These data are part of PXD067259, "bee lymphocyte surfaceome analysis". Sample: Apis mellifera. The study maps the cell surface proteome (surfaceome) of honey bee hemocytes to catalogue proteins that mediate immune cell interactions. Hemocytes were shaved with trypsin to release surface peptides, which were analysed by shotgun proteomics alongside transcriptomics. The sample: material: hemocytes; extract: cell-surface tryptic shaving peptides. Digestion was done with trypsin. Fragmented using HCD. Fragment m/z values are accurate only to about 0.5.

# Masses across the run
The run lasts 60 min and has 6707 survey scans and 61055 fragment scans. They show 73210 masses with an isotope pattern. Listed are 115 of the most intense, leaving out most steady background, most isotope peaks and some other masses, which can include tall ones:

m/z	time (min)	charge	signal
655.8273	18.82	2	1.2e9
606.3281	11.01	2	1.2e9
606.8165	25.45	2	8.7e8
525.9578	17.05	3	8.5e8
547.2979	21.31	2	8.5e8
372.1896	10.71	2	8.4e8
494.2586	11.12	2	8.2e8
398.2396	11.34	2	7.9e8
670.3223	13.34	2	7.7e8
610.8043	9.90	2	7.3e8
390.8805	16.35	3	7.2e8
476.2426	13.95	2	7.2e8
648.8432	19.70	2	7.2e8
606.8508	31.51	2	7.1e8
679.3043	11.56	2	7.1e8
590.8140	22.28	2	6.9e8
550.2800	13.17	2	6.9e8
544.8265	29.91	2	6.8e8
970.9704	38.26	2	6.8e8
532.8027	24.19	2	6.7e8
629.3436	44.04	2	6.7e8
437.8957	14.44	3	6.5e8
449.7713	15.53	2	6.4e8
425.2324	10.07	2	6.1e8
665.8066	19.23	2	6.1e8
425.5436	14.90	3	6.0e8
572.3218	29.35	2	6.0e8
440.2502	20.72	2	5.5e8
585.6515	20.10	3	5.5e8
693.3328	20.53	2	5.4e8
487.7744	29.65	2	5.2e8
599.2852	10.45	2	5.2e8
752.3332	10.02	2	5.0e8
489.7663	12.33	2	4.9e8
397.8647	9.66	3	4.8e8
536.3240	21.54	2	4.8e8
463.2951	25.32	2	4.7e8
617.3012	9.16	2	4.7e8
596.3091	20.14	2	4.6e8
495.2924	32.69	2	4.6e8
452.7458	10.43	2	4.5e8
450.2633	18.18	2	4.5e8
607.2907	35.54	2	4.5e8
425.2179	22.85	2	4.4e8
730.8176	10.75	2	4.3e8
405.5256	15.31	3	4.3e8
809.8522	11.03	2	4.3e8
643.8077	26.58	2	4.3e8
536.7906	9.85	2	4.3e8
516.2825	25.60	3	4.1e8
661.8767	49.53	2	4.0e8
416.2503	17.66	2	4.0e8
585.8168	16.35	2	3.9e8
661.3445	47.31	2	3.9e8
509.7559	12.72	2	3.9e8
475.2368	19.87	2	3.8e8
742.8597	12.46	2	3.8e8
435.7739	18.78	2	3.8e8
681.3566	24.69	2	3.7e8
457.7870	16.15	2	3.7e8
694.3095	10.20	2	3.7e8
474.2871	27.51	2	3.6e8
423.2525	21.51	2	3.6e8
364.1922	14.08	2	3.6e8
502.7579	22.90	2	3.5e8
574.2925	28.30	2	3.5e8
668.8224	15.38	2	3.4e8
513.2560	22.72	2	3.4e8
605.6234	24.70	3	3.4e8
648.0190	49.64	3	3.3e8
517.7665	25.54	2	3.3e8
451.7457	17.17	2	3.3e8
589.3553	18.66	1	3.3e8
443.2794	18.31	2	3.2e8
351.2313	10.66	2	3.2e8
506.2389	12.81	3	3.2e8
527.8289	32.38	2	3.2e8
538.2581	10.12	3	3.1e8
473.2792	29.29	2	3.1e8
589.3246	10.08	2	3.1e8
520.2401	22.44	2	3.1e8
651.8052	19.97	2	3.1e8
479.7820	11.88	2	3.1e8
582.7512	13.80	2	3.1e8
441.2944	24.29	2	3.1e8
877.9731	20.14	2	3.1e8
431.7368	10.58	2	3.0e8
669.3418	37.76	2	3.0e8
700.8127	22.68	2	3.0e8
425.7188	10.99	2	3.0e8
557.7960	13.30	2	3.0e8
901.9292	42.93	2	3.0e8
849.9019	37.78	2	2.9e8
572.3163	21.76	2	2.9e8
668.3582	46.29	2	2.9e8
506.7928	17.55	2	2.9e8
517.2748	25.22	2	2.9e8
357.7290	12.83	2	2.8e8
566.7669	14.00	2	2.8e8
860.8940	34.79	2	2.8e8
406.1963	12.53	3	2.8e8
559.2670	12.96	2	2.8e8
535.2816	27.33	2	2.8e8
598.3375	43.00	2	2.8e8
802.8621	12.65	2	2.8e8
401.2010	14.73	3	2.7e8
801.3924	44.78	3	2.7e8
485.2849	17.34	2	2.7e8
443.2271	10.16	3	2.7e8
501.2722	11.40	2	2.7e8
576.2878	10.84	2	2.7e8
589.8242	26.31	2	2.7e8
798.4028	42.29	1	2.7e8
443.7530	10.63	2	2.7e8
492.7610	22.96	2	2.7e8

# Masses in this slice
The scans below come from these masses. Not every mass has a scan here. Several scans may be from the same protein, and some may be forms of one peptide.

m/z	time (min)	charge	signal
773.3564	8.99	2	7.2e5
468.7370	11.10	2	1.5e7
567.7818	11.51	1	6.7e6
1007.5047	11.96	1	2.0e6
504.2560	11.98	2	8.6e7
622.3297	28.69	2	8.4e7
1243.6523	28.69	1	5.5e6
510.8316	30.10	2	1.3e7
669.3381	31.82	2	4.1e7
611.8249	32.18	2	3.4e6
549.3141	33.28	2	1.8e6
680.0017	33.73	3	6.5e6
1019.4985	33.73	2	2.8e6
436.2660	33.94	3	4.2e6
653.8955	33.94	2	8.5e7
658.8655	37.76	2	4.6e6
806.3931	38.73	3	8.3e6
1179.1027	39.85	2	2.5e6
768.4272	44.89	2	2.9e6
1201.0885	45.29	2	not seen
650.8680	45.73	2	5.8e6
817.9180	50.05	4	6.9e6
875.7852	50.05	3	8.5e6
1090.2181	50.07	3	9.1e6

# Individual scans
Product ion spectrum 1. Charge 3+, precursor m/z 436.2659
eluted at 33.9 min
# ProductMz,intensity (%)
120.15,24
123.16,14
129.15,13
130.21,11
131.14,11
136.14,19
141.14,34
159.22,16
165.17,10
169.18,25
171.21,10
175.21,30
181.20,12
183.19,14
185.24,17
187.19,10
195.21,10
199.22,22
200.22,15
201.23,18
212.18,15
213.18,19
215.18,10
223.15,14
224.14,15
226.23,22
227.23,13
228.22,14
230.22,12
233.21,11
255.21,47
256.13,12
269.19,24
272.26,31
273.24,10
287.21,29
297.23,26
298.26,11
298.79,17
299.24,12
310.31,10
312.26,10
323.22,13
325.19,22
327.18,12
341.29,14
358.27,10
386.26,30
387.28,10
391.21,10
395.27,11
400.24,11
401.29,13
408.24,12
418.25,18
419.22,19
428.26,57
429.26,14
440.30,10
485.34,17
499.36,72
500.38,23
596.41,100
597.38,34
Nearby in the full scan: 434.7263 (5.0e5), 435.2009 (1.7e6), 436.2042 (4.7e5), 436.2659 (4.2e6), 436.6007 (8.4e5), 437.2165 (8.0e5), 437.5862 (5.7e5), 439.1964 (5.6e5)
Putative IDs: {"GTQVVIIPAGVPR": 0.99}
Protein: Malate dehydrogenase (408950, A0A7M7R6T1)
Ions assigned:
131.14,a2
141.14,b2-H2O
159.22,b2
175.21,y1
255.21,y2-NH3
269.19,b3-H2O
272.26,y2
287.21,b3
298.79,y6++
386.26,b4
387.28,b4 isotope
428.26,y4
429.26,y4 isotope
440.30,b9++
485.34,b5
499.36,y5
500.38,y5 isotope
596.41,y6
597.38,y6 isotope

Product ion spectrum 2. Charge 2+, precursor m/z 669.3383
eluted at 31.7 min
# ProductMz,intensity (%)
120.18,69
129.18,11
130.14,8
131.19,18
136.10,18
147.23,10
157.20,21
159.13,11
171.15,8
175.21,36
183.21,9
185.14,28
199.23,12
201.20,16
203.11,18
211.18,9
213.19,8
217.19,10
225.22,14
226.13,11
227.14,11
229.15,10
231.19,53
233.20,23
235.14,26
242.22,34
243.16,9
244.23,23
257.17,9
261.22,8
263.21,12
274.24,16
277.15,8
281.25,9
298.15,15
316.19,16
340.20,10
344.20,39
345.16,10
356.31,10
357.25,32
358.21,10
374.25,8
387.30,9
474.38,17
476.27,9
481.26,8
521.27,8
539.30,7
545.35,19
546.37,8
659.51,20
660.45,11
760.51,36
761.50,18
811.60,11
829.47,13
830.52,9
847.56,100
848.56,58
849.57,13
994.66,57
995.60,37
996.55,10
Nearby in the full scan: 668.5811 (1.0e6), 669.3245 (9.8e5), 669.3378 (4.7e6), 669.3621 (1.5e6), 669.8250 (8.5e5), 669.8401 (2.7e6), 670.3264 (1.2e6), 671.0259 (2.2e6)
Putative IDs: {"DDLFSTNASIVR": 0.99}
Protein: Malate dehydrogenase (408950, A0A7M7R6T1)
Ions assigned:
120.18,imm(F)
157.20,y1-H2O
175.21,y1
203.11,a2
213.19,b2-H2O
231.19,b2
274.24,y2
316.19,a3
344.20,b3
387.30,y3
474.38,y4
545.35,y5
546.37,y5 isotope
659.51,y6
760.51,y7
761.50,y7 isotope
847.56,y8
848.56,y8 isotope
994.66,y9
995.60,y9 isotope

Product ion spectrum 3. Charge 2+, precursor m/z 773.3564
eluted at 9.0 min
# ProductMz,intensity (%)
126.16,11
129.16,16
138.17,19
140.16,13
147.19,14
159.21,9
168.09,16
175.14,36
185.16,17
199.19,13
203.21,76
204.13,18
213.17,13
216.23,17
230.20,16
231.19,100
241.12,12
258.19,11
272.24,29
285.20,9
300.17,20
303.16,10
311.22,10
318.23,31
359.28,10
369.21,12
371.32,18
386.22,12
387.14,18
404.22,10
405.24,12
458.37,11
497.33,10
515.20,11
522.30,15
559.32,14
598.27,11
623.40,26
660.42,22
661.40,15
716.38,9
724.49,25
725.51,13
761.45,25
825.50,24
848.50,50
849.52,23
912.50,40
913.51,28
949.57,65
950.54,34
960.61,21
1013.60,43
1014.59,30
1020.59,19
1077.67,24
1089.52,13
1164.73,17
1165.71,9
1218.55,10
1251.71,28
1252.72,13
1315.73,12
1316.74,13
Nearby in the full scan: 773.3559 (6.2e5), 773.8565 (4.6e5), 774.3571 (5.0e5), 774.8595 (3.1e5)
Putative IDs: {"TESSQTSTTTSLM[+15.9949]R": 0.99}
Protein: Glycerol-3-phosphate acyltransferase 4 isoform X1 (409270, A0A7M7R5Y8)
Ions assigned:
175.14,y1
203.21,a2
213.17,b2-H2O
231.19,b2
300.17,b3-H2O
318.23,b3
387.14,b4-H2O
405.24,b4
515.20,b5-H2O
522.30,y4
623.40,y5
724.49,y6
725.51,y6 isotope
825.50,y7
912.50,y8
913.51,y8 isotope
1013.60,y9
1014.59,y9 isotope
1315.73,y12

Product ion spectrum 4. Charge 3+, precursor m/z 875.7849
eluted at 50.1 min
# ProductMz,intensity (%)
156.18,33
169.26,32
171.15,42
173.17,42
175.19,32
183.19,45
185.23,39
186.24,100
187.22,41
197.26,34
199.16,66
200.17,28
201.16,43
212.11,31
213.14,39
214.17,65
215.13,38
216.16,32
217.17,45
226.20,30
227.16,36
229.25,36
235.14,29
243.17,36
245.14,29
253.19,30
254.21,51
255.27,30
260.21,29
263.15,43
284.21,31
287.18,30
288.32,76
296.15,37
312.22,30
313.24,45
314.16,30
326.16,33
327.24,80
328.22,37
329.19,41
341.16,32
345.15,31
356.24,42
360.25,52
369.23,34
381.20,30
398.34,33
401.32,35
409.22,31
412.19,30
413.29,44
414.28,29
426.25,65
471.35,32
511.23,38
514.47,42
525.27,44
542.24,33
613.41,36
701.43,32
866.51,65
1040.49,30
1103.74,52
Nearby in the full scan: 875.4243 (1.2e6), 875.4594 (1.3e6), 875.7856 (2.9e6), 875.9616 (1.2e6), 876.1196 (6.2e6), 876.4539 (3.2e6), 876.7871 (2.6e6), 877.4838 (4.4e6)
Putative IDs: {"QSPLVTELSLYDVVNTPGVAADLSH": 0.90}
Protein: Malate dehydrogenase (408950, A0A7M7R6T1)
Ions assigned:
156.18,y1
243.17,y2
313.24,b3
356.24,y3
426.25,b4
471.35,y4
525.27,b5
542.24,y5
613.41,y6
866.51,y9

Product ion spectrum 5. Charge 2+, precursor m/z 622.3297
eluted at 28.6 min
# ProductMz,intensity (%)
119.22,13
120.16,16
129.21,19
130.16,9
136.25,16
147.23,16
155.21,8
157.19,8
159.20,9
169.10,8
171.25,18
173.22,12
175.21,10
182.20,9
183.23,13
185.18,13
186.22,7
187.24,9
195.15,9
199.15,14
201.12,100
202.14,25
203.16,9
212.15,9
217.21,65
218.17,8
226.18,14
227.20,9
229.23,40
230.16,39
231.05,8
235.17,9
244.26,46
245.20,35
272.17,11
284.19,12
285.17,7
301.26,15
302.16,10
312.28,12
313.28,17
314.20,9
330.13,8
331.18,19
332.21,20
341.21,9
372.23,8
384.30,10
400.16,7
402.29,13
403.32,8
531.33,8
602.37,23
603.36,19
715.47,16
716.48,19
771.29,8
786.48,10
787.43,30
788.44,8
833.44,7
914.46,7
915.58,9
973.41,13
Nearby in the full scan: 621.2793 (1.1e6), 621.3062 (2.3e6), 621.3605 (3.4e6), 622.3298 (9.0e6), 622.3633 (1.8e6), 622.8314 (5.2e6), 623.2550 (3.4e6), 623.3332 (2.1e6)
Putative IDs: {"DLTQAIAEASPK": 0.99}
Protein: Malate dehydrogenase (408950, A0A7M7R6T1)
Ions assigned:
129.21,y1-H2O
147.23,y1
201.12,a2
226.18,y2-H2O
229.23,b2
244.26,y2
312.28,b3-H2O
313.28,y3-H2O
330.13,b3
331.18,y3
384.30,y4-H2O
402.29,y4
531.33,y5
602.37,y6
715.47,y7
786.48,y8
914.46,y9

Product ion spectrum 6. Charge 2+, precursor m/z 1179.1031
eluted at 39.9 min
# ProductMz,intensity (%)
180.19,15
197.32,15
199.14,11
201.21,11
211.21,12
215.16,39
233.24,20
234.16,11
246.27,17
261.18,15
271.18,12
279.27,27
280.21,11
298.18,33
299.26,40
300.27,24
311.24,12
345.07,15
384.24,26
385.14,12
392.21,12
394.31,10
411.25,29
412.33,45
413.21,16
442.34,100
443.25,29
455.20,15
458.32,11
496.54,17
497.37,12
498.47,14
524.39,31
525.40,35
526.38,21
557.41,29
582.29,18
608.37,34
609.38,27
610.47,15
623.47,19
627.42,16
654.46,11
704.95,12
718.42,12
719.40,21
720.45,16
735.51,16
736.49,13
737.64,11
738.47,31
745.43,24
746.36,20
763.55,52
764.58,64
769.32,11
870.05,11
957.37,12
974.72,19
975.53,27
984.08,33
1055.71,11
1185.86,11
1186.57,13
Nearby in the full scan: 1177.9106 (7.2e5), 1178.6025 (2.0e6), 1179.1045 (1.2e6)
Putative IDs: not identified

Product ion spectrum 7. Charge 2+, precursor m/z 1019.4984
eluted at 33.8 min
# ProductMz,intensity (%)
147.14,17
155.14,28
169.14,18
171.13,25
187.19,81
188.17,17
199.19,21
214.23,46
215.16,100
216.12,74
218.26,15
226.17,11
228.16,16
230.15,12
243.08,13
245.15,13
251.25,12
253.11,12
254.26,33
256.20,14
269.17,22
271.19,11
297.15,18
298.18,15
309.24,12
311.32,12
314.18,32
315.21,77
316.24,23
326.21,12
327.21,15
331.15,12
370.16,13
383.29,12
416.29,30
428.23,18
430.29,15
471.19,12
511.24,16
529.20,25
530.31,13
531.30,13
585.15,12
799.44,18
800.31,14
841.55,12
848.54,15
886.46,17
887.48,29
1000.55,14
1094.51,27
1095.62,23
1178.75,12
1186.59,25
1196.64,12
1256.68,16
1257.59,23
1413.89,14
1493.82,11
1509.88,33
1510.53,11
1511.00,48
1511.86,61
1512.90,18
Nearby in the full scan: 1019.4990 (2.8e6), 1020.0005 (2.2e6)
Putative IDs: {"DVVNTPGVAADLSHMDTPAK": 0.99}
Protein: Malate dehydrogenase (408950, A0A7M7R6T1)
Ions assigned:
147.14,y1
187.19,a2
215.16,b2
218.26,y2
297.15,y3-H2O or b3-NH3
314.18,b3
315.21,y3
416.29,y4
428.23,b4
511.24,b5-H2O
529.20,b5
531.30,y5
799.44,y7
886.46,y8
1256.68,y12
1509.88,y15

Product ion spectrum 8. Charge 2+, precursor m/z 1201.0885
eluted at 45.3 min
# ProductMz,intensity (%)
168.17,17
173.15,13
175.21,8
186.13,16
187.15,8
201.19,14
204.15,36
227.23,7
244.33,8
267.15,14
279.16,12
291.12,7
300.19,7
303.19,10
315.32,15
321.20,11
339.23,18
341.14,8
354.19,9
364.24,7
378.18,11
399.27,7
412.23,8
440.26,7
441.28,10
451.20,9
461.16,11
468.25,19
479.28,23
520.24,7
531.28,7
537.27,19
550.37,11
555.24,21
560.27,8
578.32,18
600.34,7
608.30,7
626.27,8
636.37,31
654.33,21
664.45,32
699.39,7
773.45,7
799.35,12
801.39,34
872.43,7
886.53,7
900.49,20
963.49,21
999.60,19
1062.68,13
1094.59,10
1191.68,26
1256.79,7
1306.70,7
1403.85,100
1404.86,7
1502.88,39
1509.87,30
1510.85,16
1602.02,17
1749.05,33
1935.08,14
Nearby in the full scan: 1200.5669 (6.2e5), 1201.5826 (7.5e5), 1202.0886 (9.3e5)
Compared with scan 7, the neutral mass is about 363.18 Da heavier. Recurring here: scan 7's y3, y5, y7, y8, y12 and y15. Moved by the same mass: that scan's b2 to 578.32 (b5 here).
Putative IDs: {"SLYDVVNTPGVAADLSHMDTPAK": 0.99}
Protein: Malate dehydrogenase (408950, A0A7M7R6T1)
Ions assigned:
173.15,a2
201.19,b2
315.32,y3
364.24,b3
399.27,y4-NH3
451.20,a4
461.16,b4-H2O
479.28,b4
531.28,y5
550.37,a5
560.27,b5-H2O
578.32,b5
773.45,b7-H2O
799.35,y7
886.53,y8
999.60,y9
1256.79,y12
1509.87,y15
1510.85,y15 isotope

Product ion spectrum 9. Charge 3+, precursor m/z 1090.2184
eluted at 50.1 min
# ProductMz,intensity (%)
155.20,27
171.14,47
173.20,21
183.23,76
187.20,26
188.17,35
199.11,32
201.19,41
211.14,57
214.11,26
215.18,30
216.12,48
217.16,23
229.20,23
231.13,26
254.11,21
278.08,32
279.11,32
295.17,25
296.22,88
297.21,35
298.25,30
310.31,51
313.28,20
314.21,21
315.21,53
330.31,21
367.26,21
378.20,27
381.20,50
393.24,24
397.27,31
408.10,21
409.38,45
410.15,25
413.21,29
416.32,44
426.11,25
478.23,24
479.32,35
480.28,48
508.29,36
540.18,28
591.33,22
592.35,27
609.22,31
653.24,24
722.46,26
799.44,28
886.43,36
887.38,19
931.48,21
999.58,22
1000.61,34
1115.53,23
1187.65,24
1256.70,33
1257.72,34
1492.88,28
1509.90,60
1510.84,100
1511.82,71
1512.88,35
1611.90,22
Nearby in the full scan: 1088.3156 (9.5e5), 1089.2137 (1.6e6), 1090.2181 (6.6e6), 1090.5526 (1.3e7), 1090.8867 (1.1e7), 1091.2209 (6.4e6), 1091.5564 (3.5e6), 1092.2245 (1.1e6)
Relative to scan 4, this peptide measures about 643.30 Da heavier. The two peak together, so the shorter may have broken off the longer in the ion source. Recurring here: scan 4's b3. Shifted by that mass: scan 4's y1 to 799.44 (y7 here), y2 to 886.43 (y8 here), y3 to 999.58 (y9 here), y6 to 1256.70 (y12 here), y9 to 1509.90 (y15 here).
Putative IDs: {"QSPLVTELSLYDVVNTPGVAADLSHMDTPAK": 0.90}
Protein: Malate dehydrogenase (408950, A0A7M7R6T1)
Ions assigned:
188.17,a2
199.11,b2-NH3
201.19,y2-NH3
216.12,b2
295.17,b3-H2O
313.28,b3
315.21,y3
378.20,b7++
416.32,y4
508.29,b5-NH3
799.44,y7
886.43,y8
887.38,y8 isotope
999.58,y9
1256.70,y12
1257.72,y24++
1509.90,y15

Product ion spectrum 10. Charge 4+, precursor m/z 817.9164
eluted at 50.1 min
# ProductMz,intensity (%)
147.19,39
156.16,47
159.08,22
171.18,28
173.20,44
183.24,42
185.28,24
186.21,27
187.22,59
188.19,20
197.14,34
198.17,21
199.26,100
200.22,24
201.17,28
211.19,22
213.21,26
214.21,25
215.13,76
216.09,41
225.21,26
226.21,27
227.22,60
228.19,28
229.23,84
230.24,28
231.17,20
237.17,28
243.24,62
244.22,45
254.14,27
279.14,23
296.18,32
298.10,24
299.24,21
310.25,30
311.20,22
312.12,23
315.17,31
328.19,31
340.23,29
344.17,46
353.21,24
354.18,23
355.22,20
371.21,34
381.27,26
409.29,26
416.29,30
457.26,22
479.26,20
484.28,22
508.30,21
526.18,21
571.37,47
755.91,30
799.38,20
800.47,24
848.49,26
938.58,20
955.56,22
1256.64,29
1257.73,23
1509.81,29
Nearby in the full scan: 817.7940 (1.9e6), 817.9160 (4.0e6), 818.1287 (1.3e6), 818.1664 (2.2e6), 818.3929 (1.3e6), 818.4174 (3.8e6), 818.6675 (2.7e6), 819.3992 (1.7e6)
The same neutral mass as scan 9, at another charge and at about the same time. Shared peaks include scan 9's y3, y4, y7, y12 and y15.
Putative IDs: {"QSPLVTELSLYDVVNTPGVAADLSHMDTPAK": 0.90}
Protein: Malate dehydrogenase (408950, A0A7M7R6T1)
Ions assigned:
147.19,y1
201.17,y2-NH3
296.18,b3-NH3
315.17,y3
409.29,b4-NH3
416.29,y4
508.30,b5-NH3
799.38,y7
938.58,b9-NH3
955.56,b9
1256.64,y12
1509.81,y15

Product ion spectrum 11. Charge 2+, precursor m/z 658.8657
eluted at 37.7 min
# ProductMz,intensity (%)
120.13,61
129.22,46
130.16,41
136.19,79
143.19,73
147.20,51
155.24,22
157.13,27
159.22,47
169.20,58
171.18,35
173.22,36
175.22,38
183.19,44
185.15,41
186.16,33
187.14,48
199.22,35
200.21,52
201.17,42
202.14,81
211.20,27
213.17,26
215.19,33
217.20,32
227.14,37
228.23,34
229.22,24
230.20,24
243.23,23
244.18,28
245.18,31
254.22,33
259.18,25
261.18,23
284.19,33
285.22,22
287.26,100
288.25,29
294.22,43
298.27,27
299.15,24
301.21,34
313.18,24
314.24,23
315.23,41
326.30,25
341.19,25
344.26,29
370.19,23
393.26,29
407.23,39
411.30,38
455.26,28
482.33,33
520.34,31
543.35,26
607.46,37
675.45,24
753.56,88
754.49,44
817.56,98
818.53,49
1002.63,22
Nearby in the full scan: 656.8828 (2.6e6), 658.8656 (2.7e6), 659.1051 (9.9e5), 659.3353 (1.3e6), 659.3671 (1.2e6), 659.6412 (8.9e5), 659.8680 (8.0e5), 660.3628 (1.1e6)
Putative IDs: {"SGGIGQPLSLLM[+15.9949]K": 0.99}
Protein: Malate dehydrogenase (408950, A0A7M7R6T1)
Ions assigned:
147.20,y1
202.14,b3
294.22,y2
315.23,b4
344.26,a5
407.23,y3
482.33,b6-H2O
520.34,y4
607.46,y5
817.56,y7
818.53,y7 isotope
1002.63,y9

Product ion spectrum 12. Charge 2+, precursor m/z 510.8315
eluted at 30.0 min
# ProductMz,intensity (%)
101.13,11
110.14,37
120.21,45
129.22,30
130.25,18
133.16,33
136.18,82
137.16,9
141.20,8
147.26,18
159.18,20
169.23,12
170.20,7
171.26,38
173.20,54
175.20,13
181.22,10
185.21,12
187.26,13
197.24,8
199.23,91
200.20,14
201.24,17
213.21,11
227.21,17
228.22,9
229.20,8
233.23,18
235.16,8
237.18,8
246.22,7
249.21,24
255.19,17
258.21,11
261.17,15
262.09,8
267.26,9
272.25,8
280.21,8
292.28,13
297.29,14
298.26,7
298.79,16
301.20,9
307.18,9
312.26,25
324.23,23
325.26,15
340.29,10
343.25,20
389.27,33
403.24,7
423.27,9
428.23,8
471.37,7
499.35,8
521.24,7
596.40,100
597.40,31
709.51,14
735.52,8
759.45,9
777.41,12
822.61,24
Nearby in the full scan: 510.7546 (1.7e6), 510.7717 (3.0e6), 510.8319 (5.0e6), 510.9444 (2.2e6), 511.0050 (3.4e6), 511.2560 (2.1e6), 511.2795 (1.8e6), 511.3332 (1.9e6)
Relative to scan 1, the neutral mass is about 286.13 Da lighter. The peaks in common include that scan's y1, y2, y4, y5, y6 and y6++. Shifted by that mass: that scan's b5 to 199.23 (b2 here).
Putative IDs: {"VVIIPAGVPR": 0.99}
Protein: Malate dehydrogenase (408950, A0A7M7R6T1)
Ions assigned:
171.26,a2
175.20,y1
181.22,b2-H2O
199.23,b2
255.19,y2-NH3
272.25,y2
298.79,y6++
312.26,b3
428.23,y4
499.35,y5
596.40,y6
597.40,y6 isotope
709.51,y7
822.61,y8

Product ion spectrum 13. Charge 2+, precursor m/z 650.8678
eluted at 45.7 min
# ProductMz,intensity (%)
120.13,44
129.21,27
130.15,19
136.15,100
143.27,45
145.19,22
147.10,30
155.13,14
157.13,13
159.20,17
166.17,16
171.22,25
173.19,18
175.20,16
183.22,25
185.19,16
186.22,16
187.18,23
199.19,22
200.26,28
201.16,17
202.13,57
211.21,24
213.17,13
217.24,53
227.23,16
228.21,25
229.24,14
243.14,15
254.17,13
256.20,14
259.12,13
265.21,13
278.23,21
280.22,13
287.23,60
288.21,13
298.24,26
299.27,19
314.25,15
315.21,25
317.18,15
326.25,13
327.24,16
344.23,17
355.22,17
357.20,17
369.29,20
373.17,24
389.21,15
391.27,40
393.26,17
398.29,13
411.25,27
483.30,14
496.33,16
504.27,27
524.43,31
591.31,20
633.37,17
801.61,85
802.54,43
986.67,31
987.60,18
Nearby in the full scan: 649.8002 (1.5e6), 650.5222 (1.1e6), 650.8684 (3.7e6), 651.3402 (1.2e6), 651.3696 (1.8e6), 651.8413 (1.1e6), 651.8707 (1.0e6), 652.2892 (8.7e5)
Relative to scan 11, the neutral mass is about 16.00 Da lighter. Recurring here: that scan's b3, b4 and y1. Moved by the same mass: that scan's y2 to 278.23, y3 to 391.27, y4 to 504.27, y5 to 591.31, y7 to 801.61.
Putative IDs: {"SGGIGQPLSLLMK": 0.99}
Protein: Malate dehydrogenase (408950, A0A7M7R6T1)
Ions assigned:
129.21,y1-H2O
145.19,b2
147.10,y1
202.13,b3
278.23,y2
287.23,a4
315.21,b4
344.23,a5
373.17,y3-H2O
391.27,y3
483.30,b6-NH3
504.27,y4
591.31,y5
801.61,y7
802.54,y7 isotope
986.67,y9
987.60,y9 isotope

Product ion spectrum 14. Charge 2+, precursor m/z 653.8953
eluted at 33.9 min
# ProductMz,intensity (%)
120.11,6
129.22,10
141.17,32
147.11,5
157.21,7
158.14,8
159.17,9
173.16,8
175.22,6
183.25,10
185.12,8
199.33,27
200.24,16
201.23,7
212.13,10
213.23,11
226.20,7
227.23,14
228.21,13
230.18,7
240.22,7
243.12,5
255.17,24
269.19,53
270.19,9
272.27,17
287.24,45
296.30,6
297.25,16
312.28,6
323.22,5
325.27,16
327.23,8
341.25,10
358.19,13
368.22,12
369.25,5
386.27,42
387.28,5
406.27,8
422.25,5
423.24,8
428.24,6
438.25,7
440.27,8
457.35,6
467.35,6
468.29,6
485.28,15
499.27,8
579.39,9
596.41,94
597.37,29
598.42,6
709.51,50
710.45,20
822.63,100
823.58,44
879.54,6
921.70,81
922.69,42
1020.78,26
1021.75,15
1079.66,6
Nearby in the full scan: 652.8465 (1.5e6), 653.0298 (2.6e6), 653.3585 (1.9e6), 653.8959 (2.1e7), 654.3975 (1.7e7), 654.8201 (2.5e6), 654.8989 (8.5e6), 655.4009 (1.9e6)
The same neutral mass as scan 1, at another charge and at about the same time. Recurring here: scan 1's b3, b4, b5, y1, y2, y4, y5 and y6.
Putative IDs: {"GTQVVIIPAGVPR": 0.99}
Protein: Malate dehydrogenase (408950, A0A7M7R6T1)
Ions assigned:
141.17,b2-H2O
157.21,y1-H2O
158.14,y1-NH3
159.17,b2
175.22,y1
255.17,y2-NH3
269.19,b3-H2O
272.27,y2
287.24,b3
368.22,b4-H2O
386.27,b4
387.28,b4 isotope
428.24,y4
457.35,a5
467.35,b5-H2O
468.29,b5-NH3
485.28,b5
499.27,y5
579.39,y6-NH3
596.41,y6
597.37,y6 isotope
598.42,b6
709.51,y7
710.45,y7 isotope
822.63,y8
823.58,y8 isotope
879.54,b9
921.70,y9
922.69,y9 isotope
1020.78,y10
1021.75,y10 isotope

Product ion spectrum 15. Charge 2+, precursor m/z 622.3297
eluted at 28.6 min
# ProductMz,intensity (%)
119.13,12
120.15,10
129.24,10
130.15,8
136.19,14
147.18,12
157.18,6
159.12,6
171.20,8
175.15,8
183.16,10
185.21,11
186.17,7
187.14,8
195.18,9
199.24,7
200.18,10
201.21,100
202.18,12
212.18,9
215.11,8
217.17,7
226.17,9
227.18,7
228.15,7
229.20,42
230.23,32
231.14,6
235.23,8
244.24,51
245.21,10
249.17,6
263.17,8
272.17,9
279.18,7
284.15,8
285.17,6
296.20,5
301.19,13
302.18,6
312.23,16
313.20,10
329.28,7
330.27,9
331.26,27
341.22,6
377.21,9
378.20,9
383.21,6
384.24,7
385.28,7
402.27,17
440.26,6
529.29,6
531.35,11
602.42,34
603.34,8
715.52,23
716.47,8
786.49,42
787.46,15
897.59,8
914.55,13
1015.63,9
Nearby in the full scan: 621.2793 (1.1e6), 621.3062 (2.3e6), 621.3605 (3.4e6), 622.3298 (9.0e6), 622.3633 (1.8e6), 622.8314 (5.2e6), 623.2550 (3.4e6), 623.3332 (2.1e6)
Same precursor as scan 5 and at about the same time. Shared peaks include scan 5's y2, y3, y4, y5, y6, y7, y8 and y9.
Putative IDs: {"DLTQAIAEASPK": 0.99}
Protein: Malate dehydrogenase (408950, A0A7M7R6T1)
Ions assigned:
129.24,y1-H2O
147.18,y1
201.21,a2
212.18,b2-NH3
226.17,y2-H2O
229.20,b2
244.24,y2
312.23,b3-H2O
330.27,b3
331.26,y3
384.24,y4-H2O
385.28,y4-NH3
402.27,y4
440.26,b4-H2O
529.29,b5
531.35,y5
602.42,y6
603.34,y6 isotope
715.52,y7
716.47,y7 isotope
786.49,y8
787.46,y8 isotope
914.55,y9
1015.63,y10

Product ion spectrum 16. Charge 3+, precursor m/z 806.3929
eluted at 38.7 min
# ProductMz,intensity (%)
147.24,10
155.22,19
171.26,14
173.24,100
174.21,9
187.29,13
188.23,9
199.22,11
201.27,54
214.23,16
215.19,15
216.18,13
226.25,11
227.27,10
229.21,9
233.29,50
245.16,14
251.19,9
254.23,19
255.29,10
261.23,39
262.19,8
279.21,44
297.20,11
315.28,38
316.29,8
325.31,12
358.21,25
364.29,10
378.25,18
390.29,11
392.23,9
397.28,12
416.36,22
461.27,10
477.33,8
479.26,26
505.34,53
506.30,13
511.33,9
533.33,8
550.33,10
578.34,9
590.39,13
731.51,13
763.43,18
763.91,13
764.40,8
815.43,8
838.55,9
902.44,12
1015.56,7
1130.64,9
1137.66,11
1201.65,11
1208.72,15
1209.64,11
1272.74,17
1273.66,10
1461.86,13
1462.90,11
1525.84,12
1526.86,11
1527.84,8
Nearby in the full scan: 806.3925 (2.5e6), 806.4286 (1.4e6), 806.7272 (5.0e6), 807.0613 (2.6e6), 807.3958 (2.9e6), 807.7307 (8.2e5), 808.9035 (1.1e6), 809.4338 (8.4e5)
Against scan 8, the neutral mass is about 15.99 Da heavier. The peaks in common include scan 8's b2, b3, b4, b5 and y3. Moved by the same mass: scan 8's y7 to 815.43, y8 to 902.44, y9 to 1015.56, y12 to 1272.74, y15 to 1525.84.
Putative IDs: {"SLYDVVNTPGVAADLSHM[+15.9949]DTPAK": 0.99}
Protein: Malate dehydrogenase (408950, A0A7M7R6T1)
Ions assigned:
147.24,y1
173.24,a2
201.27,b2
297.20,y3-H2O
315.28,y3
364.29,b3
416.36,y4
461.27,b4-H2O
477.33,y14+++
479.26,b4
578.34,b5
763.43,y15++
815.43,y7
902.44,y8
1015.56,y9
1130.64,y10
1201.65,y11
1272.74,y12
1273.66,y12 isotope
1525.84,y15
1526.86,y15 isotope

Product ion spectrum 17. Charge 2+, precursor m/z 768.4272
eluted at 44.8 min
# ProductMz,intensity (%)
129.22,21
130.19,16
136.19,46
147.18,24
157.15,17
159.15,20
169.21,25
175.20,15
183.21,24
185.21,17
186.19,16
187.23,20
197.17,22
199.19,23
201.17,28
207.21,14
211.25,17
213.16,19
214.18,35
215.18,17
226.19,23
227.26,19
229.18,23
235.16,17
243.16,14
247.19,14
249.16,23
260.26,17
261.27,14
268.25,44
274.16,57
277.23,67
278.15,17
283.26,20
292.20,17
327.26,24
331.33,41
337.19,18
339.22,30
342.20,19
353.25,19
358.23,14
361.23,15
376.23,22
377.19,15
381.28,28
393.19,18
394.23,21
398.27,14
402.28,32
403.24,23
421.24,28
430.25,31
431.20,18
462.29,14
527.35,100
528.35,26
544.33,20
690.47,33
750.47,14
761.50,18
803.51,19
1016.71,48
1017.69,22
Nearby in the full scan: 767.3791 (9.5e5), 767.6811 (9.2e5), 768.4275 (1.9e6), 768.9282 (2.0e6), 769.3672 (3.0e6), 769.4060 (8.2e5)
Putative IDs: {"GSFEVGGVIYPVAIK": 0.99}
Protein: Glycerol-3-phosphate acyltransferase 4 isoform X1 (409270, A0A7M7R5Y8)
Ions assigned:
129.22,y1-H2O
136.19,imm(Y)
147.18,y1
260.26,y2
274.16,b3-H2O
292.20,b3
331.33,y3
393.19,a4
402.28,y7++
421.24,b4
430.25,y4
527.35,y5
528.35,y5 isotope
690.47,y6
803.51,y7
1016.71,y10
1017.69,y10 isotope

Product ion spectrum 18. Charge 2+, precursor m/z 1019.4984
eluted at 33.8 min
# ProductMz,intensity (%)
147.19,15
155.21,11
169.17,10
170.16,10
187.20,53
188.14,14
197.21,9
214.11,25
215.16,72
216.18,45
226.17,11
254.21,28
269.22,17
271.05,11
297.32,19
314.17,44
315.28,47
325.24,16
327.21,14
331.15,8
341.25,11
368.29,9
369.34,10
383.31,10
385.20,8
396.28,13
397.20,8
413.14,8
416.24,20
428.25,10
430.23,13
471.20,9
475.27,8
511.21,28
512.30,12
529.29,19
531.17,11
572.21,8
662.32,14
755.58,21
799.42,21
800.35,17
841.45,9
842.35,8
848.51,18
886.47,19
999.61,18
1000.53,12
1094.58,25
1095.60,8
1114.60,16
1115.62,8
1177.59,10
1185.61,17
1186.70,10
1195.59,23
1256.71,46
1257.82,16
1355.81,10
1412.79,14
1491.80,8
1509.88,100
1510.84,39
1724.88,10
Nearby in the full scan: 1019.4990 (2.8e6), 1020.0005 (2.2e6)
Same precursor as scan 7 and at about the same time. Shared peaks include that scan's b5, y1, y3, y4, y7, y8, y12 and y15.
Putative IDs: {"DVVNTPGVAADLSHMDTPAK": 0.99}
Protein: Malate dehydrogenase (408950, A0A7M7R6T1)
Ions assigned:
147.19,y1
187.20,a2
197.21,b2-H2O
215.16,b2
297.32,y3-H2O
314.17,b3
315.28,y3
416.24,y4
428.25,b4
511.21,b5-H2O
529.29,b5
662.32,y6
755.58,y15++
799.42,y7
886.47,y8
999.61,y9
1000.53,y9 isotope
1114.60,y10
1115.62,y10 isotope
1185.61,y11
1186.70,y11 isotope
1256.71,y12
1257.82,y12 isotope
1355.81,y13
1412.79,y14
1491.80,y15-H2O
1509.88,y15
1510.84,y15 isotope
1724.88,y17

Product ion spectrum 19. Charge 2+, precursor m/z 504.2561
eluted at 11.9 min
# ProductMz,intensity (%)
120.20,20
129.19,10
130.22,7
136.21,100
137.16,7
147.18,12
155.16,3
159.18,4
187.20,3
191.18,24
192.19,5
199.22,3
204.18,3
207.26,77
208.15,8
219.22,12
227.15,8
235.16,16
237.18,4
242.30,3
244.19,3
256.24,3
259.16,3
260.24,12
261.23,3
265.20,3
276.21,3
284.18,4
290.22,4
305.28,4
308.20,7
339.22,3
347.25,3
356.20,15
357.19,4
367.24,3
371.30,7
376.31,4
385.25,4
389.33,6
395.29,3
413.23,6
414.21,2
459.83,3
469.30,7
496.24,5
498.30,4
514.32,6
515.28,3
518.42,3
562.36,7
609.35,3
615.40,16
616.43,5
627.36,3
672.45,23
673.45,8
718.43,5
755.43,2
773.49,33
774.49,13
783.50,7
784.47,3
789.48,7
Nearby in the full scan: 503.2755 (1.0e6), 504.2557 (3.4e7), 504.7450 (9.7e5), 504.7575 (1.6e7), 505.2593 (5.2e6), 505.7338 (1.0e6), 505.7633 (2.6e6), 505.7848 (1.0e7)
Putative IDs: {"AYTGPEELK": 0.99}
Protein: Malate dehydrogenase (408950, A0A7M7R6T1)
Ions assigned:
129.19,y1-H2O
136.21,imm(Y)
147.18,y1
207.26,a2
235.16,b2
260.24,y2
371.30,y3-H2O
389.33,y3
518.42,y4
615.40,y5
616.43,y5 isotope
672.45,y6
673.45,y6 isotope
755.43,y7-H2O
773.49,y7
774.49,y7 isotope

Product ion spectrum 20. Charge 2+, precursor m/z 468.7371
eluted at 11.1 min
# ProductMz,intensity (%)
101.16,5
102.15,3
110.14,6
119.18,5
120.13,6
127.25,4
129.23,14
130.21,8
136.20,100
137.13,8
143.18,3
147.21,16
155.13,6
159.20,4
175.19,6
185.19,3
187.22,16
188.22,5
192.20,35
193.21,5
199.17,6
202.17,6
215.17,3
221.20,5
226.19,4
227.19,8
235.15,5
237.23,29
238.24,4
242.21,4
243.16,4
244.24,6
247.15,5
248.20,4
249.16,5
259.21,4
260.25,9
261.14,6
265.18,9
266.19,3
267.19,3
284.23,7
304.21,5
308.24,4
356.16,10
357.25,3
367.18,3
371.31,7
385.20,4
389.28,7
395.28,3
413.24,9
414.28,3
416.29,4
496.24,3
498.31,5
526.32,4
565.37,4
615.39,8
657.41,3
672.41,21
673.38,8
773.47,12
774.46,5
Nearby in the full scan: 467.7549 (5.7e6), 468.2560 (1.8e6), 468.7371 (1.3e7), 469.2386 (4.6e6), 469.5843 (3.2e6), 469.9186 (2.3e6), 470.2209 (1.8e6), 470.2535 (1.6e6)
Compared with scan 19, the neutral mass is about 71.04 Da lighter. Shared peaks include that scan's y1, y2, y3, y5, y6 and y7.
Putative IDs: {"YTGPEELK": 0.99}
Protein: Malate dehydrogenase (408950, A0A7M7R6T1)
Ions assigned:
129.23,y1-H2O
147.21,y1
237.23,a2
242.21,y2-H2O
247.15,b2-H2O
260.25,y2
265.18,b2
304.21,b3-H2O
371.31,y3-H2O
389.28,y3
615.39,y5
672.41,y6
673.38,y6 isotope
773.47,y7
774.46,y7 isotope

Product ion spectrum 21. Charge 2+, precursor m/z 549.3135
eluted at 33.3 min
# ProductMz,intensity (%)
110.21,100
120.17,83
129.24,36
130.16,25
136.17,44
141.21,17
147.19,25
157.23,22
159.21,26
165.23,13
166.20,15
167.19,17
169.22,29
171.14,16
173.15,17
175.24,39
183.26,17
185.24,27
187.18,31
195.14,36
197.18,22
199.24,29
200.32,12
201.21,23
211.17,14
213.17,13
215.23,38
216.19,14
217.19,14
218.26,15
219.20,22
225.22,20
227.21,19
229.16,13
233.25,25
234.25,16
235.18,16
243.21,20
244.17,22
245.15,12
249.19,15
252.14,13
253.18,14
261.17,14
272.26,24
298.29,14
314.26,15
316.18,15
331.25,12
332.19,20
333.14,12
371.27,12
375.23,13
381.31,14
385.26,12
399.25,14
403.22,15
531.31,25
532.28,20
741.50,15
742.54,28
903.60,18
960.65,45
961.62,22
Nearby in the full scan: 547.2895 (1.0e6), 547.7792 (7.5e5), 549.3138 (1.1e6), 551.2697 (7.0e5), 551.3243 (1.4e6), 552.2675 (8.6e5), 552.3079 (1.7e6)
Putative IDs: {"HGGFLGILQR": 0.98}
Protein: Glycerol-3-phosphate acyltransferase 4 isoform X1 (409270, A0A7M7R5Y8)
Ions assigned:
120.17,imm(F)
157.23,y1-H2O
167.19,a2
175.24,y1
195.14,b2
252.14,b3
371.27,a4
381.31,b4-H2O
399.25,b4
903.60,y8
960.65,y9
961.62,y9 isotope

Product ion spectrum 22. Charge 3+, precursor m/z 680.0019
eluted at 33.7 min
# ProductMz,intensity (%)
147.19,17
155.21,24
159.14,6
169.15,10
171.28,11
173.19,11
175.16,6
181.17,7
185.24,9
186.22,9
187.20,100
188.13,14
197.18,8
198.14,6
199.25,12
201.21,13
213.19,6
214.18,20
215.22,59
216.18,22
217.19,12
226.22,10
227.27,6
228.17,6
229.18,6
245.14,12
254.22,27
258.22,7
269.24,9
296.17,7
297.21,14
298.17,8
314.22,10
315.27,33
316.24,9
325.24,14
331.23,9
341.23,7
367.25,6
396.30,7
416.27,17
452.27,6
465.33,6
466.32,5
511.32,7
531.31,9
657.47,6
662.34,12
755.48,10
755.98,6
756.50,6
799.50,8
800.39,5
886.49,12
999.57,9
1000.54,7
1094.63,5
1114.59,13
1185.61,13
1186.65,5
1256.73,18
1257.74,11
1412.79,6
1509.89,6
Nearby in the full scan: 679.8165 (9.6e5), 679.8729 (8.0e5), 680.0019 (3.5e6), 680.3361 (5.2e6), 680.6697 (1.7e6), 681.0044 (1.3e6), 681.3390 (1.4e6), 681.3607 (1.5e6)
Same neutral mass as scan 7, in a different charge state and at about the same time. Shared peaks include that scan's y1, y3, y4, y5, y7, y8, y12 and y15.
Putative IDs: {"DVVNTPGVAADLSHMDTPAK": 0.99}
Protein: Malate dehydrogenase (408950, A0A7M7R6T1)
Ions assigned:
147.19,y1
187.20,a2
197.18,b2-H2O
201.21,y2-NH3
215.22,b2
296.17,b3-H2O
297.21,y3-H2O
314.22,b3
315.27,y3
416.27,y4
531.31,y5
662.34,y6
755.48,y15++
799.50,y7
800.39,y7 isotope
886.49,y8
999.57,y9
1000.54,y9 isotope
1114.59,y10
1185.61,y11
1186.65,y11 isotope
1256.73,y12
1257.74,y12 isotope
1412.79,y14
1509.89,y15

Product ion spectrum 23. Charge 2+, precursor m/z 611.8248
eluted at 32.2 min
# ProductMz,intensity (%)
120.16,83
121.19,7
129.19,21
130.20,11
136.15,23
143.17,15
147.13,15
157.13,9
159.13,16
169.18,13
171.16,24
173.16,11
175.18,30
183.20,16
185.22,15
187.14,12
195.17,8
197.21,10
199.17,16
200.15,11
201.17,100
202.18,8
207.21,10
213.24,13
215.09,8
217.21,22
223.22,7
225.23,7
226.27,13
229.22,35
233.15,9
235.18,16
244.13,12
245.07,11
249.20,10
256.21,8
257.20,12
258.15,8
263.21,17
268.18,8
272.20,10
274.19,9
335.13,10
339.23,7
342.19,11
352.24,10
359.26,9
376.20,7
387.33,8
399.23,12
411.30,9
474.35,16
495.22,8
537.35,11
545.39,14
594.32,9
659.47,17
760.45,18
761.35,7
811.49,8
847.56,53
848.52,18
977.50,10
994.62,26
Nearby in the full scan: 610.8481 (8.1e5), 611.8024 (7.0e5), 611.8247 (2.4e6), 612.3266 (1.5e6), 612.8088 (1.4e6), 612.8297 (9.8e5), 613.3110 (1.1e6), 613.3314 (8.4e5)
Relative to scan 2, this peptide measures about 115.03 Da lighter. Recurring here: scan 2's y2, y3, y4, y5, y6, y7, y8 and y9. Moved by the same mass: that scan's b3 to 229.22 (b2 here).
Putative IDs: {"DLFSTNASIVR": 0.99}
Protein: Malate dehydrogenase (408950, A0A7M7R6T1)
Ions assigned:
120.16,imm(F)
157.13,y1-H2O
175.18,y1
201.17,a2
229.22,b2
256.21,y2-H2O
257.20,y2-NH3
274.19,y2
376.20,b3
387.33,y3
474.35,y4
545.39,y5
659.47,y6
760.45,y7
761.35,y7 isotope
847.56,y8
848.52,y8 isotope
994.62,y9

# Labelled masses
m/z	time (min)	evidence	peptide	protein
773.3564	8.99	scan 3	TESSQTSTTTSLM[+15.9949]R	Glycerol-3-phosphate acyltransferase 4 isoform X1 (A0A7M7R5Y8)
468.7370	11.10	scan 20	YTGPEELK	Malate dehydrogenase (A0A7M7R6T1)
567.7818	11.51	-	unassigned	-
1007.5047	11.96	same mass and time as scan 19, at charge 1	AYTGPEELK	Malate dehydrogenase (A0A7M7R6T1)
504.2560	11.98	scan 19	AYTGPEELK	Malate dehydrogenase (A0A7M7R6T1)
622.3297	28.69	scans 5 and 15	DLTQAIAEASPK	Malate dehydrogenase (A0A7M7R6T1)
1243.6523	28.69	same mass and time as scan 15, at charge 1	DLTQAIAEASPK	Malate dehydrogenase (A0A7M7R6T1)
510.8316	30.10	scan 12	VVIIPAGVPR	Malate dehydrogenase (A0A7M7R6T1)
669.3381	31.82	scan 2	DDLFSTNASIVR	Malate dehydrogenase (A0A7M7R6T1)
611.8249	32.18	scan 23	DLFSTNASIVR	Malate dehydrogenase (A0A7M7R6T1)
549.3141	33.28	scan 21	HGGFLGILQR	Glycerol-3-phosphate acyltransferase 4 isoform X1 (A0A7M7R5Y8)
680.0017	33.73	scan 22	DVVNTPGVAADLSHMDTPAK	Malate dehydrogenase (A0A7M7R6T1)
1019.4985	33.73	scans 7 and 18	DVVNTPGVAADLSHMDTPAK	Malate dehydrogenase (A0A7M7R6T1)
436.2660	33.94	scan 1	GTQVVIIPAGVPR	Malate dehydrogenase (A0A7M7R6T1)
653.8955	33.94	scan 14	GTQVVIIPAGVPR	Malate dehydrogenase (A0A7M7R6T1)
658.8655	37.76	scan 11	SGGIGQPLSLLM[+15.9949]K	Malate dehydrogenase (A0A7M7R6T1)
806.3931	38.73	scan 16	SLYDVVNTPGVAADLSHM[+15.9949]DTPAK	Malate dehydrogenase (A0A7M7R6T1)
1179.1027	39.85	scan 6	unassigned	-
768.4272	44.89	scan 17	GSFEVGGVIYPVAIK	Glycerol-3-phosphate acyltransferase 4 isoform X1 (A0A7M7R5Y8)
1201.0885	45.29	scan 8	SLYDVVNTPGVAADLSHMDTPAK	Malate dehydrogenase (A0A7M7R6T1)
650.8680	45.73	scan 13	SGGIGQPLSLLMK	Malate dehydrogenase (A0A7M7R6T1)
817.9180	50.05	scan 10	QSPLVTELSLYDVVNTPGVAADLSHMDTPAK	Malate dehydrogenase (A0A7M7R6T1)
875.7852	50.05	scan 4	QSPLVTELSLYDVVNTPGVAADLSH	Malate dehydrogenase (A0A7M7R6T1)
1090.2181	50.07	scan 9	QSPLVTELSLYDVVNTPGVAADLSHMDTPAK	Malate dehydrogenase (A0A7M7R6T1)

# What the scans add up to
- Scans 1, 2, 4, 5, 7, 8, 9, 10, 11, 12, 13, 14, 15, 16, 18, 19, 20, 22 and 23: 12 peptides of Malate dehydrogenase (408950, A0A7M7R6T1). These scans cover residues 36-79, 82-90, 95-107 and 114-137 of its 338 residues.
- Scans 3, 17 and 21: 3 peptides of Glycerol-3-phosphate acyltransferase 4 isoform X1 (409270, A0A7M7R5Y8). These scans cover residues 133-146, 395-404 and 462-476 of its 574 residues.